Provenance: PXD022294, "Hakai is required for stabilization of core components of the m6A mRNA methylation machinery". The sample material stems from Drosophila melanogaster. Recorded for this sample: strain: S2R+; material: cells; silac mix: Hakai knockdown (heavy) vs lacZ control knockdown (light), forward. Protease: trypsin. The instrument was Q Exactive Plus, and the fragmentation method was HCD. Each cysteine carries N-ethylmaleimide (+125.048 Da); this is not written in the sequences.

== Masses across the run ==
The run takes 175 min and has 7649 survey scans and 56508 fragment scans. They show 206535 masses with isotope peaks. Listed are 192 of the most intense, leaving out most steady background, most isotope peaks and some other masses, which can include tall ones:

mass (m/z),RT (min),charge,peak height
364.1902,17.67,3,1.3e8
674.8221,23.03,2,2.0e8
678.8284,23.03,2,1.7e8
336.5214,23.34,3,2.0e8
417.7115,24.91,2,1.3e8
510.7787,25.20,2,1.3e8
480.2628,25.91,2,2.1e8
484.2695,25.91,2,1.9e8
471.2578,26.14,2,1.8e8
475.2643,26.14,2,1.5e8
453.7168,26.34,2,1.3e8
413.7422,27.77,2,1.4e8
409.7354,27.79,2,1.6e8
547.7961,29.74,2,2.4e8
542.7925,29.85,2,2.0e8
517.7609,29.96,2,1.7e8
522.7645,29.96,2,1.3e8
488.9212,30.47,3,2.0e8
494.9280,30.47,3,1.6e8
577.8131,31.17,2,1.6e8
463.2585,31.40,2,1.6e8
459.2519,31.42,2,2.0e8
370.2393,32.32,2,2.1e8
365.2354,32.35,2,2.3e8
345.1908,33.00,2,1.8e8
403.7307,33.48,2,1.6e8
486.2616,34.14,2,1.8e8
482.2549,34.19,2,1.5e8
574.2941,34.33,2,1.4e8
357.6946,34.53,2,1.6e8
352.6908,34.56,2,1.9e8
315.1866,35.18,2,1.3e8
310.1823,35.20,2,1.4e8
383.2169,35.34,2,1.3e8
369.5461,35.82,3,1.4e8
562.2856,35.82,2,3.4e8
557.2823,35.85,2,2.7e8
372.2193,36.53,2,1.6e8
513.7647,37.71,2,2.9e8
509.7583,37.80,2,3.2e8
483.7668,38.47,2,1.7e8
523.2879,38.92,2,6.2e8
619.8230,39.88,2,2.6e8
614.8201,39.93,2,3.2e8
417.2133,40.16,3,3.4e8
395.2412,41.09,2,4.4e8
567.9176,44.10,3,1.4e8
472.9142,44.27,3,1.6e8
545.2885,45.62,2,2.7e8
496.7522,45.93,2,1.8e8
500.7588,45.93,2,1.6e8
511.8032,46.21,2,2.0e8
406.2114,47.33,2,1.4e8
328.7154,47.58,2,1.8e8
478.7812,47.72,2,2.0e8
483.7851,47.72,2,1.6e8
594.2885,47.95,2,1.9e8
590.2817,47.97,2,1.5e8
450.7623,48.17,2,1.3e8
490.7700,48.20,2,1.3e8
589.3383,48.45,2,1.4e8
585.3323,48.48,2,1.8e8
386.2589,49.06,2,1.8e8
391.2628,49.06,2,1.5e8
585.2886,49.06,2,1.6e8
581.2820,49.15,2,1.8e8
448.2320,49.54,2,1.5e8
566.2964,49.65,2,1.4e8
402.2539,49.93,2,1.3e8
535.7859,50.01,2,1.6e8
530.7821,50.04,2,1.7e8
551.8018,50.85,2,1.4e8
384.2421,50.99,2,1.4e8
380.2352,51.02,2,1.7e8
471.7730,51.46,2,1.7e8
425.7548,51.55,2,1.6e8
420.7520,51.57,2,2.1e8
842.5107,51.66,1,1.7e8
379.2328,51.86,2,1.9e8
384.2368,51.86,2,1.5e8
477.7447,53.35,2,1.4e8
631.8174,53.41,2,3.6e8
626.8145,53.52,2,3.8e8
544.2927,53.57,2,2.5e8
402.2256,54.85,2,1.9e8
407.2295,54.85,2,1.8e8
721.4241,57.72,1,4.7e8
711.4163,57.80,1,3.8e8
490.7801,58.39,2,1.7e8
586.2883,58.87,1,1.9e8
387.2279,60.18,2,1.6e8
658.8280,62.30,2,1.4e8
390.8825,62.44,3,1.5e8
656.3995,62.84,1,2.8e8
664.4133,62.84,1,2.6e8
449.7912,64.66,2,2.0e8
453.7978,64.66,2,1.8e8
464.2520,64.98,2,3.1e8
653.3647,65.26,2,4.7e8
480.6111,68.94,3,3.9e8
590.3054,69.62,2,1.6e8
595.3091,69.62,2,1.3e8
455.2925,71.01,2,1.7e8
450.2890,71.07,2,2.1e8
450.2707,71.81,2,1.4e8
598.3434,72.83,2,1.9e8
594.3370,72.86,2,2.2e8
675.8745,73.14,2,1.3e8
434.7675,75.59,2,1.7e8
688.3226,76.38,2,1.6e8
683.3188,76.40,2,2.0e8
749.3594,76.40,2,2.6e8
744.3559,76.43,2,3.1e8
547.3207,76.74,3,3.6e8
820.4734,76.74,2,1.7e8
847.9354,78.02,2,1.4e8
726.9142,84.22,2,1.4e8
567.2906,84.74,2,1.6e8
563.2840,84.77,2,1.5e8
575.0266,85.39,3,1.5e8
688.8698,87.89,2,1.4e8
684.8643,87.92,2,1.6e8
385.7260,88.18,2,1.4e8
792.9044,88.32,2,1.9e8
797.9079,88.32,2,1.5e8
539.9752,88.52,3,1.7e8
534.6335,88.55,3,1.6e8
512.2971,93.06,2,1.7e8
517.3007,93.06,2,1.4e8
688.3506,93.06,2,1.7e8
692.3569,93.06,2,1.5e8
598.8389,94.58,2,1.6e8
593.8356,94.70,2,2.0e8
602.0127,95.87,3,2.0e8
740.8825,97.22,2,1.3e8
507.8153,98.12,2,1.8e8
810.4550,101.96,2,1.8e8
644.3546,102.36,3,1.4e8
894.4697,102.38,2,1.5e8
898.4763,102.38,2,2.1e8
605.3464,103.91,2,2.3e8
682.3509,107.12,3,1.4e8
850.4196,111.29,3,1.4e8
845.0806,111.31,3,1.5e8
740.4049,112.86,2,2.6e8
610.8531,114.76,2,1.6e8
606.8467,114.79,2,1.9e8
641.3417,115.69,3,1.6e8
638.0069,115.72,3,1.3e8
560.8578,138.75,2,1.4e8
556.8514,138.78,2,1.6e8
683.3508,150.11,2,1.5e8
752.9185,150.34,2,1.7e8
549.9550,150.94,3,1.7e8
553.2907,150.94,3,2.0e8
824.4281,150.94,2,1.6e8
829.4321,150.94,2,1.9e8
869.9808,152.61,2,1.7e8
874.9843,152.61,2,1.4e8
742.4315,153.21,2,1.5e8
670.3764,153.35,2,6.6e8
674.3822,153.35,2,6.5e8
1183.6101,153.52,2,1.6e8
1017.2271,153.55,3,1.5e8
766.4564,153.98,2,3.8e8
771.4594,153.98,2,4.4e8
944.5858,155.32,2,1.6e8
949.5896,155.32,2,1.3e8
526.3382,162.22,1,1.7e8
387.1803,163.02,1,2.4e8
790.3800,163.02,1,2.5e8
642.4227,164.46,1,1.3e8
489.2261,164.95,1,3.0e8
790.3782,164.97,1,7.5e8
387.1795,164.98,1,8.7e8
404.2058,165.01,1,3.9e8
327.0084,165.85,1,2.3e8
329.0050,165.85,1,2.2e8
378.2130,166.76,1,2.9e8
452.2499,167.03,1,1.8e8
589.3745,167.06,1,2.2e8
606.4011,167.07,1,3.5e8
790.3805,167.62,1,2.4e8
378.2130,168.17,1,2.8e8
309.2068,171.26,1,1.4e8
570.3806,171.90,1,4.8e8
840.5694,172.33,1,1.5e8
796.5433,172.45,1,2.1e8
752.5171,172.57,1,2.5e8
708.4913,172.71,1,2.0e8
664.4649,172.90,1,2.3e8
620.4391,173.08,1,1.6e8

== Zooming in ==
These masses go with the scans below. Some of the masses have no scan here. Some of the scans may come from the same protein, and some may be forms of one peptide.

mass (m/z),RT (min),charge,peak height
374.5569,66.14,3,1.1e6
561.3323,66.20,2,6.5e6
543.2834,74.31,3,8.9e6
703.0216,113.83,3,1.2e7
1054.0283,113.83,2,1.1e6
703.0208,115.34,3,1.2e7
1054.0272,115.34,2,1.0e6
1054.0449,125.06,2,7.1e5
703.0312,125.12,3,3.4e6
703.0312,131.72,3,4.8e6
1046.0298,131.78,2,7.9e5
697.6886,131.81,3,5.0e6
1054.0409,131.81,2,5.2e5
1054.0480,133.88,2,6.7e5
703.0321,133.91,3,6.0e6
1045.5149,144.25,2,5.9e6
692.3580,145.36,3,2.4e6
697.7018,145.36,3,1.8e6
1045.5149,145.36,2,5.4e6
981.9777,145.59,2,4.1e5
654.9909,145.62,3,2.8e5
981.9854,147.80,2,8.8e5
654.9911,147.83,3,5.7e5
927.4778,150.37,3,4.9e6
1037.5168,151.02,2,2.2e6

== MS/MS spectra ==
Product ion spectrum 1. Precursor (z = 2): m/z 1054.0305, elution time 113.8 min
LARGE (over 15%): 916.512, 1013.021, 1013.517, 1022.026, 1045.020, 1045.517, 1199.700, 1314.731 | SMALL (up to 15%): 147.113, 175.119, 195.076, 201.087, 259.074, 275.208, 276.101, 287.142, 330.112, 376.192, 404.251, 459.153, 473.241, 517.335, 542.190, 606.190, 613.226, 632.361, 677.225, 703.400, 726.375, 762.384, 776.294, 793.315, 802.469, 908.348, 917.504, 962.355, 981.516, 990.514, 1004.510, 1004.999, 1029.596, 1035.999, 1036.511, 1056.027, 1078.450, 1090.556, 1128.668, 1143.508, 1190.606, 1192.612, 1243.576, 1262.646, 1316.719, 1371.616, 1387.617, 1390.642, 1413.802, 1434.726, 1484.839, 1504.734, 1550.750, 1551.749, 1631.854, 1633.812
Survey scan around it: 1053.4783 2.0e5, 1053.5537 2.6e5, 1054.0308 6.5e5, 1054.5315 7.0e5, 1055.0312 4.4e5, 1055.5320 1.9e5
Proposed peptide: QM[+15.9949]AEM[+15.9949]AVDAVLNVADIEKK
Est. probability: 99%
Protein: T-complex protein 1 subunit epsilon (CCT5, Q7KKI0)
Labelled peaks: 147.113 y1, 201.087 int(AE), 259.074 b2-NH3, 275.208 y2, 276.101 b2, 330.112 b3-NH3, 404.251 y3, 459.153 b4-NH3, 517.335 y4, 606.190 b5-NH3, 632.361 y5, 677.225 b6-NH3, 703.400 y6, 776.294 b7-NH3, 793.315 b7, 802.469 y7, 908.348 b8, 916.512 y8, 962.355 b9-NH3, 1022.026 p-CH4SO++, 1029.596 y9, 1045.020 p-H2O++, 1045.517 p-NH3++, 1078.450 b10, 1128.668 y10, 1199.700 y11, 1314.731 y12, 1387.617 b13-NH3, 1413.802 y13, 1484.839 y14, 1631.854 y15

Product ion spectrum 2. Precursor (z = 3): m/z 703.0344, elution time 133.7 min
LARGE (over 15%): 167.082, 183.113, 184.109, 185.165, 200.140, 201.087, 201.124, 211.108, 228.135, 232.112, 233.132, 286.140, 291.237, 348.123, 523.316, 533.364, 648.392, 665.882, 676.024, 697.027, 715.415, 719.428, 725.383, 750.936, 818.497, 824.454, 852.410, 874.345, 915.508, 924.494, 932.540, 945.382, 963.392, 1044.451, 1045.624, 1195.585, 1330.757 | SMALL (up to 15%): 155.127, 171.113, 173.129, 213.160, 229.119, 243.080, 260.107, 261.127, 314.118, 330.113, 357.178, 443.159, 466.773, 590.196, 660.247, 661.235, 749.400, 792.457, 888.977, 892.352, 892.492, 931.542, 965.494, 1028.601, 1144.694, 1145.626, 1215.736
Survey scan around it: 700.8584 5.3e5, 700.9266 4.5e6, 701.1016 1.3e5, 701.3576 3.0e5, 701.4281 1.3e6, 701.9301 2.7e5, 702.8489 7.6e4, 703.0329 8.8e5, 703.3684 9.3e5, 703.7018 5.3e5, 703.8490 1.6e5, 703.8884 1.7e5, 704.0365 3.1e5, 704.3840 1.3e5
Proposed peptide: QMAEM[+15.9949]AVDAVLNVADIEK[+8.0142]K[+8.0142]
Est. probability: 99%
Protein: T-complex protein 1 subunit epsilon (CCT5, Q7KKI0)
Labelled peaks: 155.127 y1, 171.113 int(AV), 185.165 int(VL-CO), 200.140 int(LN-CO), 201.087 int(AE), 201.124 int(DI-CO), 213.160 int(VL), 228.135 int(LN), 229.119 int(DI), 232.112 a2, 243.080 b2-NH3, 260.107 b2, 286.140 int(AVD), 291.237 y2, 314.118 b3-NH3, 330.113 int(AEM[+15.9949]-H2O), 348.123 int(AEM[+15.9949]), 357.178 int(AVDA), 443.159 b4-NH3, 466.773 y8++, 523.316 y9++, 533.364 y4, 590.196 b5-NH3, 648.392 y5, 660.247 b6-H2O, 661.235 b6-NH3, 665.882 y12++, 697.027 p-H2O+++, 715.415 y13++, 719.428 y6, 750.936 y14++, 792.457 y15-CH4SO++, 818.497 y7, 824.454 y15++, 874.345 b8-H2O, 888.977 y16++, 892.352 b8, 892.492 y17-CH4SO++, 915.508 y8-NH3, 924.494 y17++, 932.540 y8, 945.382 b9-H2O, 963.392 b9, 1028.601 y9-NH3, 1044.451 b10-H2O, 1045.624 y9, 1144.694 y10, 1215.736 y11, 1330.757 y12

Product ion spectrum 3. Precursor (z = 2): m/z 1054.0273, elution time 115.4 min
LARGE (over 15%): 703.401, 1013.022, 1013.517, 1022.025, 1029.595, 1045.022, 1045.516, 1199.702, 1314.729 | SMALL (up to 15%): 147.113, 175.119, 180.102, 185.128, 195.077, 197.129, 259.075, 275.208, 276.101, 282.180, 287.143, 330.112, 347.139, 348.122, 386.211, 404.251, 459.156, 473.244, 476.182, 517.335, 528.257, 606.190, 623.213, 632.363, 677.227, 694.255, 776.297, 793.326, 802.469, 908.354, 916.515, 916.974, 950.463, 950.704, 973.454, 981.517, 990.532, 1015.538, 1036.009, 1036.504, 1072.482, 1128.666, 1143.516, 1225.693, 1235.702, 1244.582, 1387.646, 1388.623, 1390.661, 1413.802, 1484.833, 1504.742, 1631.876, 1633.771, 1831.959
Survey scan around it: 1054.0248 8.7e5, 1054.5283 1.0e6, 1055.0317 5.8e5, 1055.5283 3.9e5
The same precursor as scan 1, but 2 min later. The peaks in common include scan 1's y8, y9, y10, y11, y12, y13, y14 and y15.
Proposed peptide: QM[+15.9949]AEM[+15.9949]AVDAVLNVADIEKK
Est. probability: 99%
Protein: T-complex protein 1 subunit epsilon (CCT5, Q7KKI0)
Labelled peaks: 147.113 y1, 259.075 b2-NH3, 275.208 y2, 276.101 b2, 330.112 b3-NH3, 347.139 b3, 348.122 int(M[+15.9949]AE), 404.251 y3, 459.156 b4-NH3, 476.182 b4, 517.335 y4, 606.190 b5-NH3, 623.213 b5, 632.363 y5, 677.227 b6-NH3, 694.255 b6, 703.401 y6, 776.297 b7-NH3, 793.326 b7, 802.469 y7, 908.354 b8, 916.515 y8, 1022.025 p-CH4SO++, 1029.595 y9, 1045.022 p-H2O++, 1045.516 p-NH3++, 1128.666 y10, 1199.702 y11, 1314.729 y12, 1413.802 y13, 1484.833 y14, 1631.876 y15, 1831.959 y17

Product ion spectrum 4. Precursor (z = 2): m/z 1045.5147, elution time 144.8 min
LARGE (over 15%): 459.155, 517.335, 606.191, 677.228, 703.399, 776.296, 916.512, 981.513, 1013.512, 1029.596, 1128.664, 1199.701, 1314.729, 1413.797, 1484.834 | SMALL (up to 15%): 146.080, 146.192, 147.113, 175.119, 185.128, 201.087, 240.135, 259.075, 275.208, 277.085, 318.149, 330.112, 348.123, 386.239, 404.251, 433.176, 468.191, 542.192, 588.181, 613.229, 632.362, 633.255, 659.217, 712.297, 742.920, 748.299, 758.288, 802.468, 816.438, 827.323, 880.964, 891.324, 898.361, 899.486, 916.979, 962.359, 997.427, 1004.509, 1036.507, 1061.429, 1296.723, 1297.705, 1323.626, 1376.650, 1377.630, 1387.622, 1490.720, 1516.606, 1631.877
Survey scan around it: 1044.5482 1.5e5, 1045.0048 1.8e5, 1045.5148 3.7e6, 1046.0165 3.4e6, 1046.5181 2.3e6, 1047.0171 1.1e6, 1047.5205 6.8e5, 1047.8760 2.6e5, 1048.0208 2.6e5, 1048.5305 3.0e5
Against scan 3, the neutral mass is about 17.03 Da lighter. Recurring here: scan 3's y8, y9, y10, y11, y12, y13, y14 and y15. Shifted by that mass: that scan's b2 to 259.075, b3 to 330.112, b4 to 459.155, b5 to 606.191, b6 to 677.228.
Proposed peptide: [-17.0265]-QM[+15.9949]AEM[+15.9949]AVDAVLNVADIEKK
Est. probability: 99%
Protein: T-complex protein 1 subunit epsilon (CCT5, Q7KKI0)
Labelled peaks: 147.113 y1, 201.087 int(AE), 259.075 b2, 275.208 y2, 277.085 int(EM[+15.9949]), 318.149 int(M[+15.9949]AV), 330.112 b3, 348.123 int(M[+15.9949]AE), 386.239 y3-H2O, 404.251 y3, 433.176 int(M[+15.9949]AVD), 459.155 b4, 517.335 y4, 542.192 b5-CH4SO, 588.181 b5-H2O, 606.191 b5, 613.229 b6-CH4SO, 632.362 y5, 659.217 b6-H2O, 677.228 b6, 703.399 y6, 712.297 b7-CH4SO, 742.920 y14++, 748.299 a7, 758.288 b7-H2O, 776.296 b7, 802.468 y7, 816.438 y15++, 827.323 b8-CH4SO, 880.964 y16++, 891.324 b8, 898.361 b9-CH4SO, 899.486 y8-NH3, 916.512 y8, 962.359 b9, 997.427 b10-CH4SO, 1013.512 p-CH4SO++, 1029.596 y9, 1036.507 p-H2O++, 1061.429 b10, 1128.664 y10, 1199.701 y11, 1296.723 y12-H2O, 1297.705 y12-NH3, 1314.729 y12, 1323.626 b13-CH4SO, 1387.622 b13, 1413.797 y13, 1484.834 y14, 1631.877 y15

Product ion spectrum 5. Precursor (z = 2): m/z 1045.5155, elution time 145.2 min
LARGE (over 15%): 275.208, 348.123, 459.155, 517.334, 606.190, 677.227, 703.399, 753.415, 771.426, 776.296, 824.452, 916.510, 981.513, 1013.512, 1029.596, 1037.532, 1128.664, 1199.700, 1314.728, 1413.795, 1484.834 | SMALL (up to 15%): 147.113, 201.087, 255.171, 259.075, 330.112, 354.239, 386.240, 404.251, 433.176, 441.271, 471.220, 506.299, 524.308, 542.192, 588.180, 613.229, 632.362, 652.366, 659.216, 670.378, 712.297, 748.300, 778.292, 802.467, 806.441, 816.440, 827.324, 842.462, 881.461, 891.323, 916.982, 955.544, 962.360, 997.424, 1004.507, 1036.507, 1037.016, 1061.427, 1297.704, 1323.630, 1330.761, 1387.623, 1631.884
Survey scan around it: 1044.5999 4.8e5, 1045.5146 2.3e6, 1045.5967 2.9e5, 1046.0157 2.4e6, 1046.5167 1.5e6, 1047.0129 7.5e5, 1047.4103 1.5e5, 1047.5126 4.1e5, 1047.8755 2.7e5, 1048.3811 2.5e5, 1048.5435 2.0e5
Same precursor as scan 4 and at about the same time. Shared peaks include scan 4's y8, y9, y10, y11, y12, y13, y14 and y15++.
Proposed peptide: [-17.0265]-QM[+15.9949]AEM[+15.9949]AVDAVLNVADIEKK
Est. probability: 99%
Protein: T-complex protein 1 subunit epsilon (CCT5, Q7KKI0)
Labelled peaks: 147.113 y1, 201.087 int(AE), 259.075 b2, 275.208 y2, 330.112 b3, 348.123 int(M[+15.9949]AE), 386.240 y3-H2O, 404.251 y3, 433.176 int(M[+15.9949]AVD), 459.155 b4, 506.299 y9-H2O++, 517.334 y4, 542.192 b5-CH4SO, 588.180 b5-H2O, 606.190 b5, 613.229 b6-CH4SO, 632.362 y5, 659.216 b6-H2O, 677.227 b6, 703.399 y6, 712.297 b7-CH4SO, 748.300 a7, 776.296 b7, 802.467 y7, 816.440 y15++, 827.324 b8-CH4SO, 891.323 b8, 916.510 y8, 962.360 b9, 997.424 b10-CH4SO, 1013.512 p-CH4SO++, 1029.596 y9, 1036.507 p-H2O++, 1037.016 p-H2O++ 13C, 1061.427 b10, 1128.664 y10, 1199.700 y11, 1297.704 y12-NH3, 1314.728 y12, 1323.630 b13-CH4SO, 1387.623 b13, 1413.795 y13, 1484.834 y14

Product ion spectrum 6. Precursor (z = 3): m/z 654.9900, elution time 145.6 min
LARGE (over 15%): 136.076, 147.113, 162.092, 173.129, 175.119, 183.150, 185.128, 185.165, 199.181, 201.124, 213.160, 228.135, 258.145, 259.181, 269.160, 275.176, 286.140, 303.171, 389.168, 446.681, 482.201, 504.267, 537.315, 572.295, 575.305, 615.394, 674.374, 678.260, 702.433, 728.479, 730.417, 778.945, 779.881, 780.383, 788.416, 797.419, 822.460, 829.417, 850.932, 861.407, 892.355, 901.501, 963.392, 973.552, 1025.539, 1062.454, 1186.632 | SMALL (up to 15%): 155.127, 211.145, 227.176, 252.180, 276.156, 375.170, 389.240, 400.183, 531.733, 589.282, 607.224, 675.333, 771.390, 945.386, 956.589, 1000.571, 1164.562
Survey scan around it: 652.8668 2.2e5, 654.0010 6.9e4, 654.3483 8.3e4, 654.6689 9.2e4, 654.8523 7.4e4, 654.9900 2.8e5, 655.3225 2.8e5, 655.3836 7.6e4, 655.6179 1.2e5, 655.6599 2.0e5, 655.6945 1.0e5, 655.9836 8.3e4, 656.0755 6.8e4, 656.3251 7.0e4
Compared with scan 2, the neutral mass is about 144.13 Da lighter. Recurring here: that scan's b8 and b9. Moved by the same mass: scan 2's y4 to 389.240 (y3 here), y5 to 504.267 (y4 here), y6 to 575.305 (y5 here), y7 to 674.374 (y6 here), y8 to 788.416 (y7 here).
Proposed peptide: QMAEM[+15.9949]AVDAVLNVADIEK
Est. probability: 70%
Competing matches: QM[+15.9949]AEMAVDAVLNVADIEK (confidence 30%)
The fragments leave the site open.
Protein: T-complex protein 1 subunit epsilon (CCT5, Q7KKI0)
Labelled peaks (best match): 147.113 y1, 258.145 y2-H2O, 276.156 y2, 286.140 int(AVD), 389.240 y3, 400.183 int(NVAD), 504.267 y4, 575.305 y5, 607.224 b5, 674.374 y6, 678.260 b6, 771.390 y7-NH3, 788.416 y7, 892.355 b8, 901.501 y8, 945.386 b9-H2O, 963.392 b9, 1000.571 y9, 1062.454 b10, 1186.632 y11

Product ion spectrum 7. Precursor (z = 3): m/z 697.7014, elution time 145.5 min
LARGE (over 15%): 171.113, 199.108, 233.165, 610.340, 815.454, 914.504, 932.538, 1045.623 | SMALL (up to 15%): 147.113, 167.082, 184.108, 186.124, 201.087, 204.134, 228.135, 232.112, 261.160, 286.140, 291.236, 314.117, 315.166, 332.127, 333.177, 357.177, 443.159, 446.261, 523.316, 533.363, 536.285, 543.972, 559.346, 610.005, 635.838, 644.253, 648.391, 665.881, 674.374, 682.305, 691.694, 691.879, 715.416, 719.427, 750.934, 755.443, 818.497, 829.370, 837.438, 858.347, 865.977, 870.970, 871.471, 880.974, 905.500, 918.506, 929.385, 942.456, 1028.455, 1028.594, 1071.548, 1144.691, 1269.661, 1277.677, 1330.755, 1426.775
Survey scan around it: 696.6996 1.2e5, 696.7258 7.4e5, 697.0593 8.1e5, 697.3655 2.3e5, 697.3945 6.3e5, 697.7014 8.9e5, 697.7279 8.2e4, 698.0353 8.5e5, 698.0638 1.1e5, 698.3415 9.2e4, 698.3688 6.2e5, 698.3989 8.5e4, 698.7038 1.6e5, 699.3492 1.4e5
Compared with scan 2, this peptide measures about 16.00 Da lighter. The peaks in common include that scan's y8, y9, y9++, y10, y12, y12++, y13++ and y14++. Shifted by that mass, divided by the ion's charge: scan 2's y16++ to 880.974.
Proposed peptide: QMAEMAVDAVLNVADIEK[+8.0142]K[+8.0142]
Est. probability: 99%
Protein: T-complex protein 1 subunit epsilon (CCT5, Q7KKI0)
Labelled peaks: 232.112 a2, 286.140 int(AVD), 291.236 y2, 314.117 b3-NH3, 332.127 int(MAE), 357.177 int(AVDA), 443.159 b4-NH3, 523.316 y9++, 533.363 y4, 644.253 b6-H2O, 648.391 y5, 665.881 y12++, 691.694 p-H2O+++, 715.416 y13++, 719.427 y6, 750.934 y14++, 818.497 y7, 858.347 b8-H2O, 880.974 y16++, 929.385 b9-H2O, 932.538 y8, 1028.455 b10-H2O, 1028.594 y9-NH3, 1045.623 y9, 1144.691 y10, 1330.755 y12

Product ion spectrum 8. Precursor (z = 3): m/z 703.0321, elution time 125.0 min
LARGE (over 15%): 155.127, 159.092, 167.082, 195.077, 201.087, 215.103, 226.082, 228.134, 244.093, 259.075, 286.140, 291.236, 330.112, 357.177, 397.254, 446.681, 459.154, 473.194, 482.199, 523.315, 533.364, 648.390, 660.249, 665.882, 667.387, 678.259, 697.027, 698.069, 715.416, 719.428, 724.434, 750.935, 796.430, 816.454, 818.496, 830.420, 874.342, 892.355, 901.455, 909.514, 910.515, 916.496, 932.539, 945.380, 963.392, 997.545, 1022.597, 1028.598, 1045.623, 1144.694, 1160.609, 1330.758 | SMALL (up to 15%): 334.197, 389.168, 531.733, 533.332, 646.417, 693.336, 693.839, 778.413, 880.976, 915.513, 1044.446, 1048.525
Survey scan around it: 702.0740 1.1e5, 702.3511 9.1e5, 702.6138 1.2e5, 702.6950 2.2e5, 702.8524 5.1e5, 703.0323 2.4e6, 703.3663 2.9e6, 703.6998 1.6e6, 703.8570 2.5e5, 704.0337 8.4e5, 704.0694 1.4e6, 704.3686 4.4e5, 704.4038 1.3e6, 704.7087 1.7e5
Same precursor as scan 2, but 9 min earlier. A modification may sit on another residue here, which would move the fragments between the two sites. The peaks in common include scan 2's y8, y9, y9++, y10, y12, y12++, y13++ and y14++.
Proposed peptide: QM[+15.9949]AEMAVDAVLNVADIEK[+8.0142]K[+8.0142]
Est. probability: 99%
Protein: T-complex protein 1 subunit epsilon (CCT5, Q7KKI0)
Labelled peaks: 155.127 y1, 201.087 int(AE), 215.103 int(VD), 228.134 int(LN), 259.075 b2-NH3, 286.140 int(AVD), 291.236 y2, 330.112 b3-NH3, 357.177 int(AVDA), 459.154 b4-NH3, 523.315 y9++, 533.364 y4, 648.390 y5, 660.249 b6-H2O, 665.882 y12++, 678.259 b6, 697.027 p-H2O+++, 715.416 y13++, 719.428 y6, 750.935 y14++, 816.454 y15++, 818.496 y7, 874.342 b8-H2O, 880.976 y16++, 892.355 b8, 915.513 y8-NH3, 916.496 y17++, 932.539 y8, 945.380 b9-H2O, 963.392 b9, 1028.598 y9-NH3, 1044.446 b10-H2O, 1045.623 y9, 1144.694 y10, 1330.758 y12

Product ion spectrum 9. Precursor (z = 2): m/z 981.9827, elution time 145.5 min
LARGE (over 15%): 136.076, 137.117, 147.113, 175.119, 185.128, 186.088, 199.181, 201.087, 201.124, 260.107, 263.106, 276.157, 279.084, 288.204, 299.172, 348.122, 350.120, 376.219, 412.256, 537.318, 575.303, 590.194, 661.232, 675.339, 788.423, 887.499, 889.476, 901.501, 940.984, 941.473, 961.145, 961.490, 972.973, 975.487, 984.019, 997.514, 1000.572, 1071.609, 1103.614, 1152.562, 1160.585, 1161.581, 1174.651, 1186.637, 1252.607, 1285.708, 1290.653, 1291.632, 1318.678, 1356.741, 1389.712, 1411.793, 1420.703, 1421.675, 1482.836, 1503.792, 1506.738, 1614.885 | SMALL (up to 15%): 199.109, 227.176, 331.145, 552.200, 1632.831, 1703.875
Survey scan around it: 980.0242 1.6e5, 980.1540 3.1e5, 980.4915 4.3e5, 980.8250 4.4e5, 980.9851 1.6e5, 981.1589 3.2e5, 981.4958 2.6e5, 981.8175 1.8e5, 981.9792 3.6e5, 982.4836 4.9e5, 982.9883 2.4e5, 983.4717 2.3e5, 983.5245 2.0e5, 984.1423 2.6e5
Compared with scan 8, the neutral mass is about 144.12 Da lighter. Moved by the same mass: scan 8's y2 to 147.113 (y1 here), y6 to 575.303 (y5 here), y8 to 788.423 (y7 here), y9 to 901.501 (y8 here), y10 to 1000.572 (y9 here).
Proposed peptide: QMAEM[+15.9949]AVDAVLNVADIEK
Est. probability: 99%
Protein: T-complex protein 1 subunit epsilon (CCT5, Q7KKI0)
Labelled peaks: 147.113 y1, 260.107 b2, 276.157 y2, 331.145 b3, 348.122 int(AEM[+15.9949]), 575.303 y5, 590.194 b5-NH3, 661.232 b6-NH3, 788.423 y7, 901.501 y8, 972.973 p-H2O++, 1000.572 y9, 1071.609 y10, 1186.637 y11, 1285.708 y12, 1356.741 y13, 1503.792 y14, 1632.831 y15, 1703.875 y16

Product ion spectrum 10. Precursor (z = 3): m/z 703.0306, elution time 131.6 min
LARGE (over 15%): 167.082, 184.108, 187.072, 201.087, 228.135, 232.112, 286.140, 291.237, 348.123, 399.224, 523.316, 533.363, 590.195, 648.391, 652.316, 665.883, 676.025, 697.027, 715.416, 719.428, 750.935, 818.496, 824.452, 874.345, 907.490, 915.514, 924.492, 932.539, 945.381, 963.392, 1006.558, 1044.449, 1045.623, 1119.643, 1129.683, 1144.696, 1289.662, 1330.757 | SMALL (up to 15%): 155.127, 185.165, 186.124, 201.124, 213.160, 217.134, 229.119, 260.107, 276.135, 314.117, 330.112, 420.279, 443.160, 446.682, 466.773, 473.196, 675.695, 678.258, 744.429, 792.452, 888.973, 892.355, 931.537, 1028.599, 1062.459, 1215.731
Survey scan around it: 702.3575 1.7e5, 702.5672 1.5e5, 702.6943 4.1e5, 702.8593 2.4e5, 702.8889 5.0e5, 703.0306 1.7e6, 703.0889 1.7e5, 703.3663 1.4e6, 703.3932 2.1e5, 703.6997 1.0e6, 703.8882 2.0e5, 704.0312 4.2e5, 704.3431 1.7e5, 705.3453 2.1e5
The same precursor as scan 8, but 7 min later. A modification may sit on another residue here, which would move the fragments between the two sites. Shared peaks include scan 8's y8, y9, y9++, y10, y12, y12++, y13++ and y14++.
Proposed peptide: QMAEM[+15.9949]AVDAVLNVADIEK[+8.0142]K[+8.0142]
Est. probability: 99%
Protein: T-complex protein 1 subunit epsilon (CCT5, Q7KKI0)
Labelled peaks: 155.127 y1, 185.165 int(VL-CO), 187.072 int(DA), 201.087 int(AE), 201.124 int(DI-CO), 213.160 int(VL), 228.135 int(LN), 229.119 int(DI), 232.112 a2, 260.107 b2, 286.140 int(AVD), 291.237 y2, 314.117 b3-NH3, 330.112 int(AEM[+15.9949]-H2O), 348.123 int(AEM[+15.9949]), 399.224 int(DAVL), 420.279 y3, 443.160 b4-NH3, 466.773 y8++, 523.316 y9++, 533.363 y4, 590.195 b5-NH3, 648.391 y5, 665.883 y12++, 678.258 b6, 697.027 p-H2O+++, 715.416 y13++, 719.428 y6, 750.935 y14++, 792.452 y15-CH4SO++, 818.496 y7, 824.452 y15++, 874.345 b8-H2O, 888.973 y16++, 892.355 b8, 915.514 y8-NH3, 924.492 y17++, 932.539 y8, 945.381 b9-H2O, 963.392 b9, 1028.599 y9-NH3, 1044.449 b10-H2O, 1045.623 y9, 1062.459 b10, 1144.696 y10, 1215.731 y11, 1330.757 y12

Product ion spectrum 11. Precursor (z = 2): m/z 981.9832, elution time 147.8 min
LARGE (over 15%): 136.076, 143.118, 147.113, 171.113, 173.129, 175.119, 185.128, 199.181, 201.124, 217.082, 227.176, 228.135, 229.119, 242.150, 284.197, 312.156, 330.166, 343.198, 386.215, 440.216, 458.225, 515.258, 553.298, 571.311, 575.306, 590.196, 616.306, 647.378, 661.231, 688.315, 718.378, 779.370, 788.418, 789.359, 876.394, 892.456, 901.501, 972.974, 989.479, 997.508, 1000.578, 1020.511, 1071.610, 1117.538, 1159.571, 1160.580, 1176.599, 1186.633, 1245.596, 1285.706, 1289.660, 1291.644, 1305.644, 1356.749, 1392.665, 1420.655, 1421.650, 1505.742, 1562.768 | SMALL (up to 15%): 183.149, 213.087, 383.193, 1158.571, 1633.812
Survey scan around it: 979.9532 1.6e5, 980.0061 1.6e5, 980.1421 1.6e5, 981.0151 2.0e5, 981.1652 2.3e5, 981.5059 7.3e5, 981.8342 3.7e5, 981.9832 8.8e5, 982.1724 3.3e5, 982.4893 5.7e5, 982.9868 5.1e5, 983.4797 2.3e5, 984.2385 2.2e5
The same precursor as scan 9, but 2 min later. Recurring here: scan 9's y5, y7, y8, y9, y10, y11, y12 and y13.
Proposed peptide: QMAEM[+15.9949]AVDAVLNVADIEK
Est. probability: 95%
Protein: T-complex protein 1 subunit epsilon (CCT5, Q7KKI0)
Labelled peaks: 147.113 y1, 575.306 y5, 590.196 b5-NH3, 661.231 b6-NH3, 788.418 y7, 901.501 y8, 972.974 p-H2O++, 1000.578 y9, 1071.610 y10, 1186.633 y11, 1285.706 y12, 1356.749 y13

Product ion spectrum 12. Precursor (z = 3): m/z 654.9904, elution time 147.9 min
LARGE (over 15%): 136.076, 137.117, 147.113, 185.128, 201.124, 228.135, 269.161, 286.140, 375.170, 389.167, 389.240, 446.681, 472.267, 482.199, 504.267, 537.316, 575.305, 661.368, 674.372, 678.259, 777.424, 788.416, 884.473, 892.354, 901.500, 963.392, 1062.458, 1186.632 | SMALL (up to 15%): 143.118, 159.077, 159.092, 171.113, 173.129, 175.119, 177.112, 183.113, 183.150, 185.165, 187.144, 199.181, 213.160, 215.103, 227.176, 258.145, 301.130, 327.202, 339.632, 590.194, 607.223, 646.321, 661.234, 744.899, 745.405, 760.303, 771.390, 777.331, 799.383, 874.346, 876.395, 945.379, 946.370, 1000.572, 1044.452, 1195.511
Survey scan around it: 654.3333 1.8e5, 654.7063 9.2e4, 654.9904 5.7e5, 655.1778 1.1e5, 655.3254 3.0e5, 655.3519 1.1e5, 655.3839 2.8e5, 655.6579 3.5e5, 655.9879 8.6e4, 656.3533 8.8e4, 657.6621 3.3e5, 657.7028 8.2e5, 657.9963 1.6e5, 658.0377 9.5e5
Same neutral mass as scan 9, in a different charge state, but 2 min later. Recurring here: that scan's y1, y5, y7, y8, y9 and y11.
Proposed peptide: QMAEM[+15.9949]AVDAVLNVADIEK
Est. probability: 70%
Competing matches: QM[+15.9949]AEMAVDAVLNVADIEK (confidence 25%)
The fragments leave the site open.
Protein: T-complex protein 1 subunit epsilon (CCT5, Q7KKI0)
Labelled peaks (best match): 143.118 int(AV-CO), 147.113 y1, 171.113 int(AV), 185.165 int(VL-CO), 213.160 int(VL), 215.103 int(VD), 228.135 int(LN), 258.145 y2-H2O, 286.140 int(AVD), 327.202 int(VLN), 389.240 y3, 504.267 y4, 575.305 y5, 590.194 b5-NH3, 607.223 b5, 661.234 b6-NH3, 674.372 y6, 678.259 b6, 760.303 b7-NH3, 771.390 y7-NH3, 777.331 b7, 788.416 y7, 874.346 b8-H2O, 884.473 y8-NH3, 892.354 b8, 901.500 y8, 945.379 b9-H2O, 946.370 b9-NH3, 963.392 b9, 1000.572 y9, 1044.452 b10-H2O, 1062.458 b10, 1186.632 y11

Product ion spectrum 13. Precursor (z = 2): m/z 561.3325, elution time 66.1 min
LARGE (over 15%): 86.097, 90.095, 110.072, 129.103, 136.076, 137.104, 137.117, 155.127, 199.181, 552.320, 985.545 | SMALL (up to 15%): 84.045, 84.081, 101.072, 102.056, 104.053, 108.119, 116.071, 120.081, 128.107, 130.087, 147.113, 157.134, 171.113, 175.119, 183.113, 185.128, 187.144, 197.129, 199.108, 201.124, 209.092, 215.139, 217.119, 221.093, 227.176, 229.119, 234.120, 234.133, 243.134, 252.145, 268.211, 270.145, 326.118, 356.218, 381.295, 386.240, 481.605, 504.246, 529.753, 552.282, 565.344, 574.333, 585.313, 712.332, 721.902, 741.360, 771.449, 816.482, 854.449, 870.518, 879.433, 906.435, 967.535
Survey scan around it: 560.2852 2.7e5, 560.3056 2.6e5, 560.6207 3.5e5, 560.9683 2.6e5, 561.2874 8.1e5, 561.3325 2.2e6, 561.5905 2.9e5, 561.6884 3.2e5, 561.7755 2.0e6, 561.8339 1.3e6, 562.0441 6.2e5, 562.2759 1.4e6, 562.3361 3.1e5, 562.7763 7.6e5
Proposed peptide: K[+8.0142]DVNFELIK[+8.0142]
Est. probability: 99%
Protein: T-complex protein 1 subunit epsilon (CCT5, Q7KKI0)
Labelled peaks: 84.045 imm E-H2O, 86.097 imm L/I, 102.056 imm E, 120.081 imm F, 137.117 y1-H2O, 155.127 y1, 234.133 b2-H2O, 252.145 b2, 268.211 y2, 356.218 int(ELI), 381.295 y3, 504.246 int(NFEL), 552.320 p-H2O++, 741.360 b6, 771.449 y6, 854.449 b7, 870.518 y7, 967.535 b8, 985.545 y8

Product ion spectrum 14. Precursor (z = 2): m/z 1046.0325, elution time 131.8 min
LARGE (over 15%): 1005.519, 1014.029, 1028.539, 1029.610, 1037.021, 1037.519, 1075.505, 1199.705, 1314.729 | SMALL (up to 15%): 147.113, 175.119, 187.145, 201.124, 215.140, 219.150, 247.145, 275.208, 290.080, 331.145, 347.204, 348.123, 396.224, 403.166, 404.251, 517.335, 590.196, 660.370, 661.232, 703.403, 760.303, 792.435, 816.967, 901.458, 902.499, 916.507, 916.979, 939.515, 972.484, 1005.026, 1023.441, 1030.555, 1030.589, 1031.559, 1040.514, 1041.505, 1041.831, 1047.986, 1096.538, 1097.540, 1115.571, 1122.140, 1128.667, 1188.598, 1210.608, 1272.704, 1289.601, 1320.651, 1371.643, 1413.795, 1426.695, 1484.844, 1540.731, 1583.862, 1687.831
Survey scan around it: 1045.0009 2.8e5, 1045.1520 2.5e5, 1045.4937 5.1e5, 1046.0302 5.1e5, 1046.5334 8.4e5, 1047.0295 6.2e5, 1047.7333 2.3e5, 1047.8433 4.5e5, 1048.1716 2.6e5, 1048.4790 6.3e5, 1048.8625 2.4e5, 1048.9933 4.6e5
Against scan 3, the neutral mass is about 15.99 Da lighter. Shared peaks include scan 3's y6, y8, y9, y10, y11, y12, y13 and y14. Moved by the same mass: scan 3's b3 to 331.145.
Proposed peptide: QMAEM[+15.9949]AVDAVLNVADIEKK
Est. probability: 98%
Protein: T-complex protein 1 subunit epsilon (CCT5, Q7KKI0)
Labelled peaks: 147.113 y1, 275.208 y2, 331.145 b3, 348.123 int(AEM[+15.9949]), 404.251 y3, 517.335 y4, 590.196 b5-NH3, 661.232 b6-NH3, 703.403 y6, 760.303 b7-NH3, 916.507 y8, 1014.029 p-CH4SO++, 1029.610 y9, 1037.021 p-H2O++, 1037.519 p-NH3++, 1128.667 y10, 1199.705 y11, 1289.601 b12, 1314.729 y12, 1371.643 b13-NH3, 1413.795 y13, 1484.844 y14, 1687.831 b16

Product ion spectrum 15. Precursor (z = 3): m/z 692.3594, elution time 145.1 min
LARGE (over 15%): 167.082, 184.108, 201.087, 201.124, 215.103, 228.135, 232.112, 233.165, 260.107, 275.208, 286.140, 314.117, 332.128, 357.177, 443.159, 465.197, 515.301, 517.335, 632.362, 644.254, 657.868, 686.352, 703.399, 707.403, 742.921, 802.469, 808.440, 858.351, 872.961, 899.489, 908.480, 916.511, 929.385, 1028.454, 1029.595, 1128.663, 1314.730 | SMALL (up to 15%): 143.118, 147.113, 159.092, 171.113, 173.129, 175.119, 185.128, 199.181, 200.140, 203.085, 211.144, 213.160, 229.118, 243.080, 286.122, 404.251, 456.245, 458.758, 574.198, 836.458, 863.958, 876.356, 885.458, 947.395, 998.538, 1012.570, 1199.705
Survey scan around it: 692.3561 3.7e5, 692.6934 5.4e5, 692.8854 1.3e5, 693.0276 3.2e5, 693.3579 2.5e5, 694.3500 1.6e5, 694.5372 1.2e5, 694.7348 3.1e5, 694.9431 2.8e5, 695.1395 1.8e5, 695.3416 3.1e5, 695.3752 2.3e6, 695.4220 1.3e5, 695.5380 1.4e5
Against scan 14, this peptide measures about 15.99 Da lighter. The peaks in common include scan 14's y3, y4, y6, y8, y9, y10, y11 and y12.
Proposed peptide: QMAEMAVDAVLNVADIEKK
Est. probability: 99%
Protein: T-complex protein 1 subunit epsilon (CCT5, Q7KKI0)
Labelled peaks: 143.118 int(AV-CO), 147.113 y1, 171.113 int(AV), 200.140 int(LN-CO), 201.087 int(AE), 201.124 int(DI-CO), 203.085 int(MA), 213.160 int(VL), 215.103 int(VD), 228.135 int(LN), 229.118 int(DI), 232.112 a2, 243.080 b2-NH3, 260.107 b2, 275.208 y2, 286.140 int(AVD), 314.117 b3-NH3, 332.128 int(MAE), 357.177 int(AVDA), 404.251 y3, 443.159 b4-NH3, 458.758 y8++, 515.301 y9++, 517.335 y4, 574.198 b5-NH3, 632.362 y5, 644.254 b6-H2O, 657.868 y12++, 686.352 p-H2O+++, 703.399 y6, 707.403 y13++, 742.921 y14++, 802.469 y7, 808.440 y15++, 858.351 b8-H2O, 863.958 y16-H2O++, 872.961 y16++, 876.356 b8, 899.489 y8-NH3, 908.480 y17++, 916.511 y8, 929.385 b9-H2O, 947.395 b9, 1012.570 y9-NH3, 1028.454 b10-H2O, 1029.595 y9, 1128.663 y10, 1199.705 y11, 1314.730 y12

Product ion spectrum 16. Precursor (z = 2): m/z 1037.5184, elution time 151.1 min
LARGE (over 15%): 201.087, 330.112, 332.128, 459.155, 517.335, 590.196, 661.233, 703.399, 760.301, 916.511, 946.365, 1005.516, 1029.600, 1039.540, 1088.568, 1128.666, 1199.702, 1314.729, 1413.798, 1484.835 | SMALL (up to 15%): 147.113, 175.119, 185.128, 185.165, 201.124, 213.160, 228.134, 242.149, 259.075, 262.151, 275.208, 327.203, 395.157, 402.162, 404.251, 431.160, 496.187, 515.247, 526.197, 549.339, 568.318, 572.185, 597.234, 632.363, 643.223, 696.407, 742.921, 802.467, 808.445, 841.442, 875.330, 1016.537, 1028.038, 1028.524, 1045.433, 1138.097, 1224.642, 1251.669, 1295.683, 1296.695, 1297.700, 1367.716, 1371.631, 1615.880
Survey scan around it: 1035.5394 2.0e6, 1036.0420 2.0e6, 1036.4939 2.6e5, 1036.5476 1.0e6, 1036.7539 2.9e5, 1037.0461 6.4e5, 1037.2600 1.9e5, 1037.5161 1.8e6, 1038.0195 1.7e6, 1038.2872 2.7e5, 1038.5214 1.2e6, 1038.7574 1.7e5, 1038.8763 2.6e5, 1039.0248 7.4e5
Relative to scan 4, the neutral mass is about 15.99 Da lighter. The peaks in common include scan 4's y8, y9, y10, y11, y12, y13, y14 and y14++. Moved by the same mass: scan 4's b5 to 590.196, b6 to 661.233, b7 to 760.301, b8 to 875.330, b9 to 946.365.
Proposed peptide: [-17.0265]-QM[+15.9949]AEMAVDAVLNVADIEKK
Est. probability: 99%
Protein: T-complex protein 1 subunit epsilon (CCT5, Q7KKI0)
Labelled peaks: 147.113 y1, 185.165 int(VL-CO), 201.087 int(AE), 213.160 int(VL), 228.134 int(LN), 259.075 b2, 275.208 y2, 327.203 int(VLN), 330.112 b3, 332.128 int(AEM), 395.157 b4-CH4SO, 404.251 y3, 431.160 a4, 459.155 b4, 517.335 y4, 526.197 b5-CH4SO, 572.185 b5-H2O, 590.196 b5, 597.234 b6-CH4SO, 632.363 y5, 643.223 b6-H2O, 661.233 b6, 703.399 y6, 742.921 y14++, 760.301 b7, 802.467 y7, 808.445 y15++, 875.330 b8, 916.511 y8, 946.365 b9, 1005.516 p-CH4SO++, 1029.600 y9, 1045.433 b10, 1128.666 y10, 1199.702 y11, 1297.700 y12-NH3, 1314.729 y12, 1371.631 b13, 1413.798 y13, 1484.835 y14, 1615.880 y15

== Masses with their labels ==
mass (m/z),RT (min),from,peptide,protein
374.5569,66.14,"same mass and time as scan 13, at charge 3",K[+8.0142]DVNFELIK[+8.0142],CCT5
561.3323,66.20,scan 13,K[+8.0142]DVNFELIK[+8.0142],CCT5
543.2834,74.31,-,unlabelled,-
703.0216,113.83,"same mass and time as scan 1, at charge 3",QM[+15.9949]AEM[+15.9949]AVDAVLNVADIEKK,CCT5
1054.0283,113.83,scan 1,QM[+15.9949]AEM[+15.9949]AVDAVLNVADIEKK,CCT5
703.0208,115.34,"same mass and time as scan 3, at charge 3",QM[+15.9949]AEM[+15.9949]AVDAVLNVADIEKK,CCT5
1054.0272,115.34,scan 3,QM[+15.9949]AEM[+15.9949]AVDAVLNVADIEKK,CCT5
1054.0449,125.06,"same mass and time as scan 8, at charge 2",QM[+15.9949]AEMAVDAVLNVADIEK[+8.0142]K[+8.0142],CCT5
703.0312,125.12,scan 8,QM[+15.9949]AEMAVDAVLNVADIEK[+8.0142]K[+8.0142],CCT5
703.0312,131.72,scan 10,QMAEM[+15.9949]AVDAVLNVADIEK[+8.0142]K[+8.0142],CCT5
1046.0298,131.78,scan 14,QMAEM[+15.9949]AVDAVLNVADIEKK,CCT5
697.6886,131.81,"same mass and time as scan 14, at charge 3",QMAEM[+15.9949]AVDAVLNVADIEKK,CCT5
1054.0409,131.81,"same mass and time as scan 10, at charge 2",QMAEM[+15.9949]AVDAVLNVADIEK[+8.0142]K[+8.0142],CCT5
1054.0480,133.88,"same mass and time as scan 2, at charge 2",QMAEM[+15.9949]AVDAVLNVADIEK[+8.0142]K[+8.0142],CCT5
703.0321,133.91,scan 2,QMAEM[+15.9949]AVDAVLNVADIEK[+8.0142]K[+8.0142],CCT5
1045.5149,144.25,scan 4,[-17.0265]-QM[+15.9949]AEM[+15.9949]AVDAVLNVADIEKK,CCT5
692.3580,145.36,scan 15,QMAEMAVDAVLNVADIEKK,CCT5
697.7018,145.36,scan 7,QMAEMAVDAVLNVADIEK[+8.0142]K[+8.0142],CCT5
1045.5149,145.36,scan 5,[-17.0265]-QM[+15.9949]AEM[+15.9949]AVDAVLNVADIEKK,CCT5
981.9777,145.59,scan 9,QMAEM[+15.9949]AVDAVLNVADIEK,CCT5
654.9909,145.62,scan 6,QMAEM[+15.9949]AVDAVLNVADIEK (site uncertain),CCT5
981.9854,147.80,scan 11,QMAEM[+15.9949]AVDAVLNVADIEK,CCT5
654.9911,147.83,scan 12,QMAEM[+15.9949]AVDAVLNVADIEK (site uncertain),CCT5
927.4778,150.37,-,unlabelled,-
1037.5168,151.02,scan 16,[-17.0265]-QM[+15.9949]AEMAVDAVLNVADIEKK,CCT5

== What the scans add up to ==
- Scans 1, 2, 3, 4, 5, 6, 7, 8, 9, 10, 11, 12, 13, 14, 15 and 16: 3 peptides of T-complex protein 1 subunit epsilon (CCT5, Q7KKI0). These scans cover residues 185-211 of its 542 residues.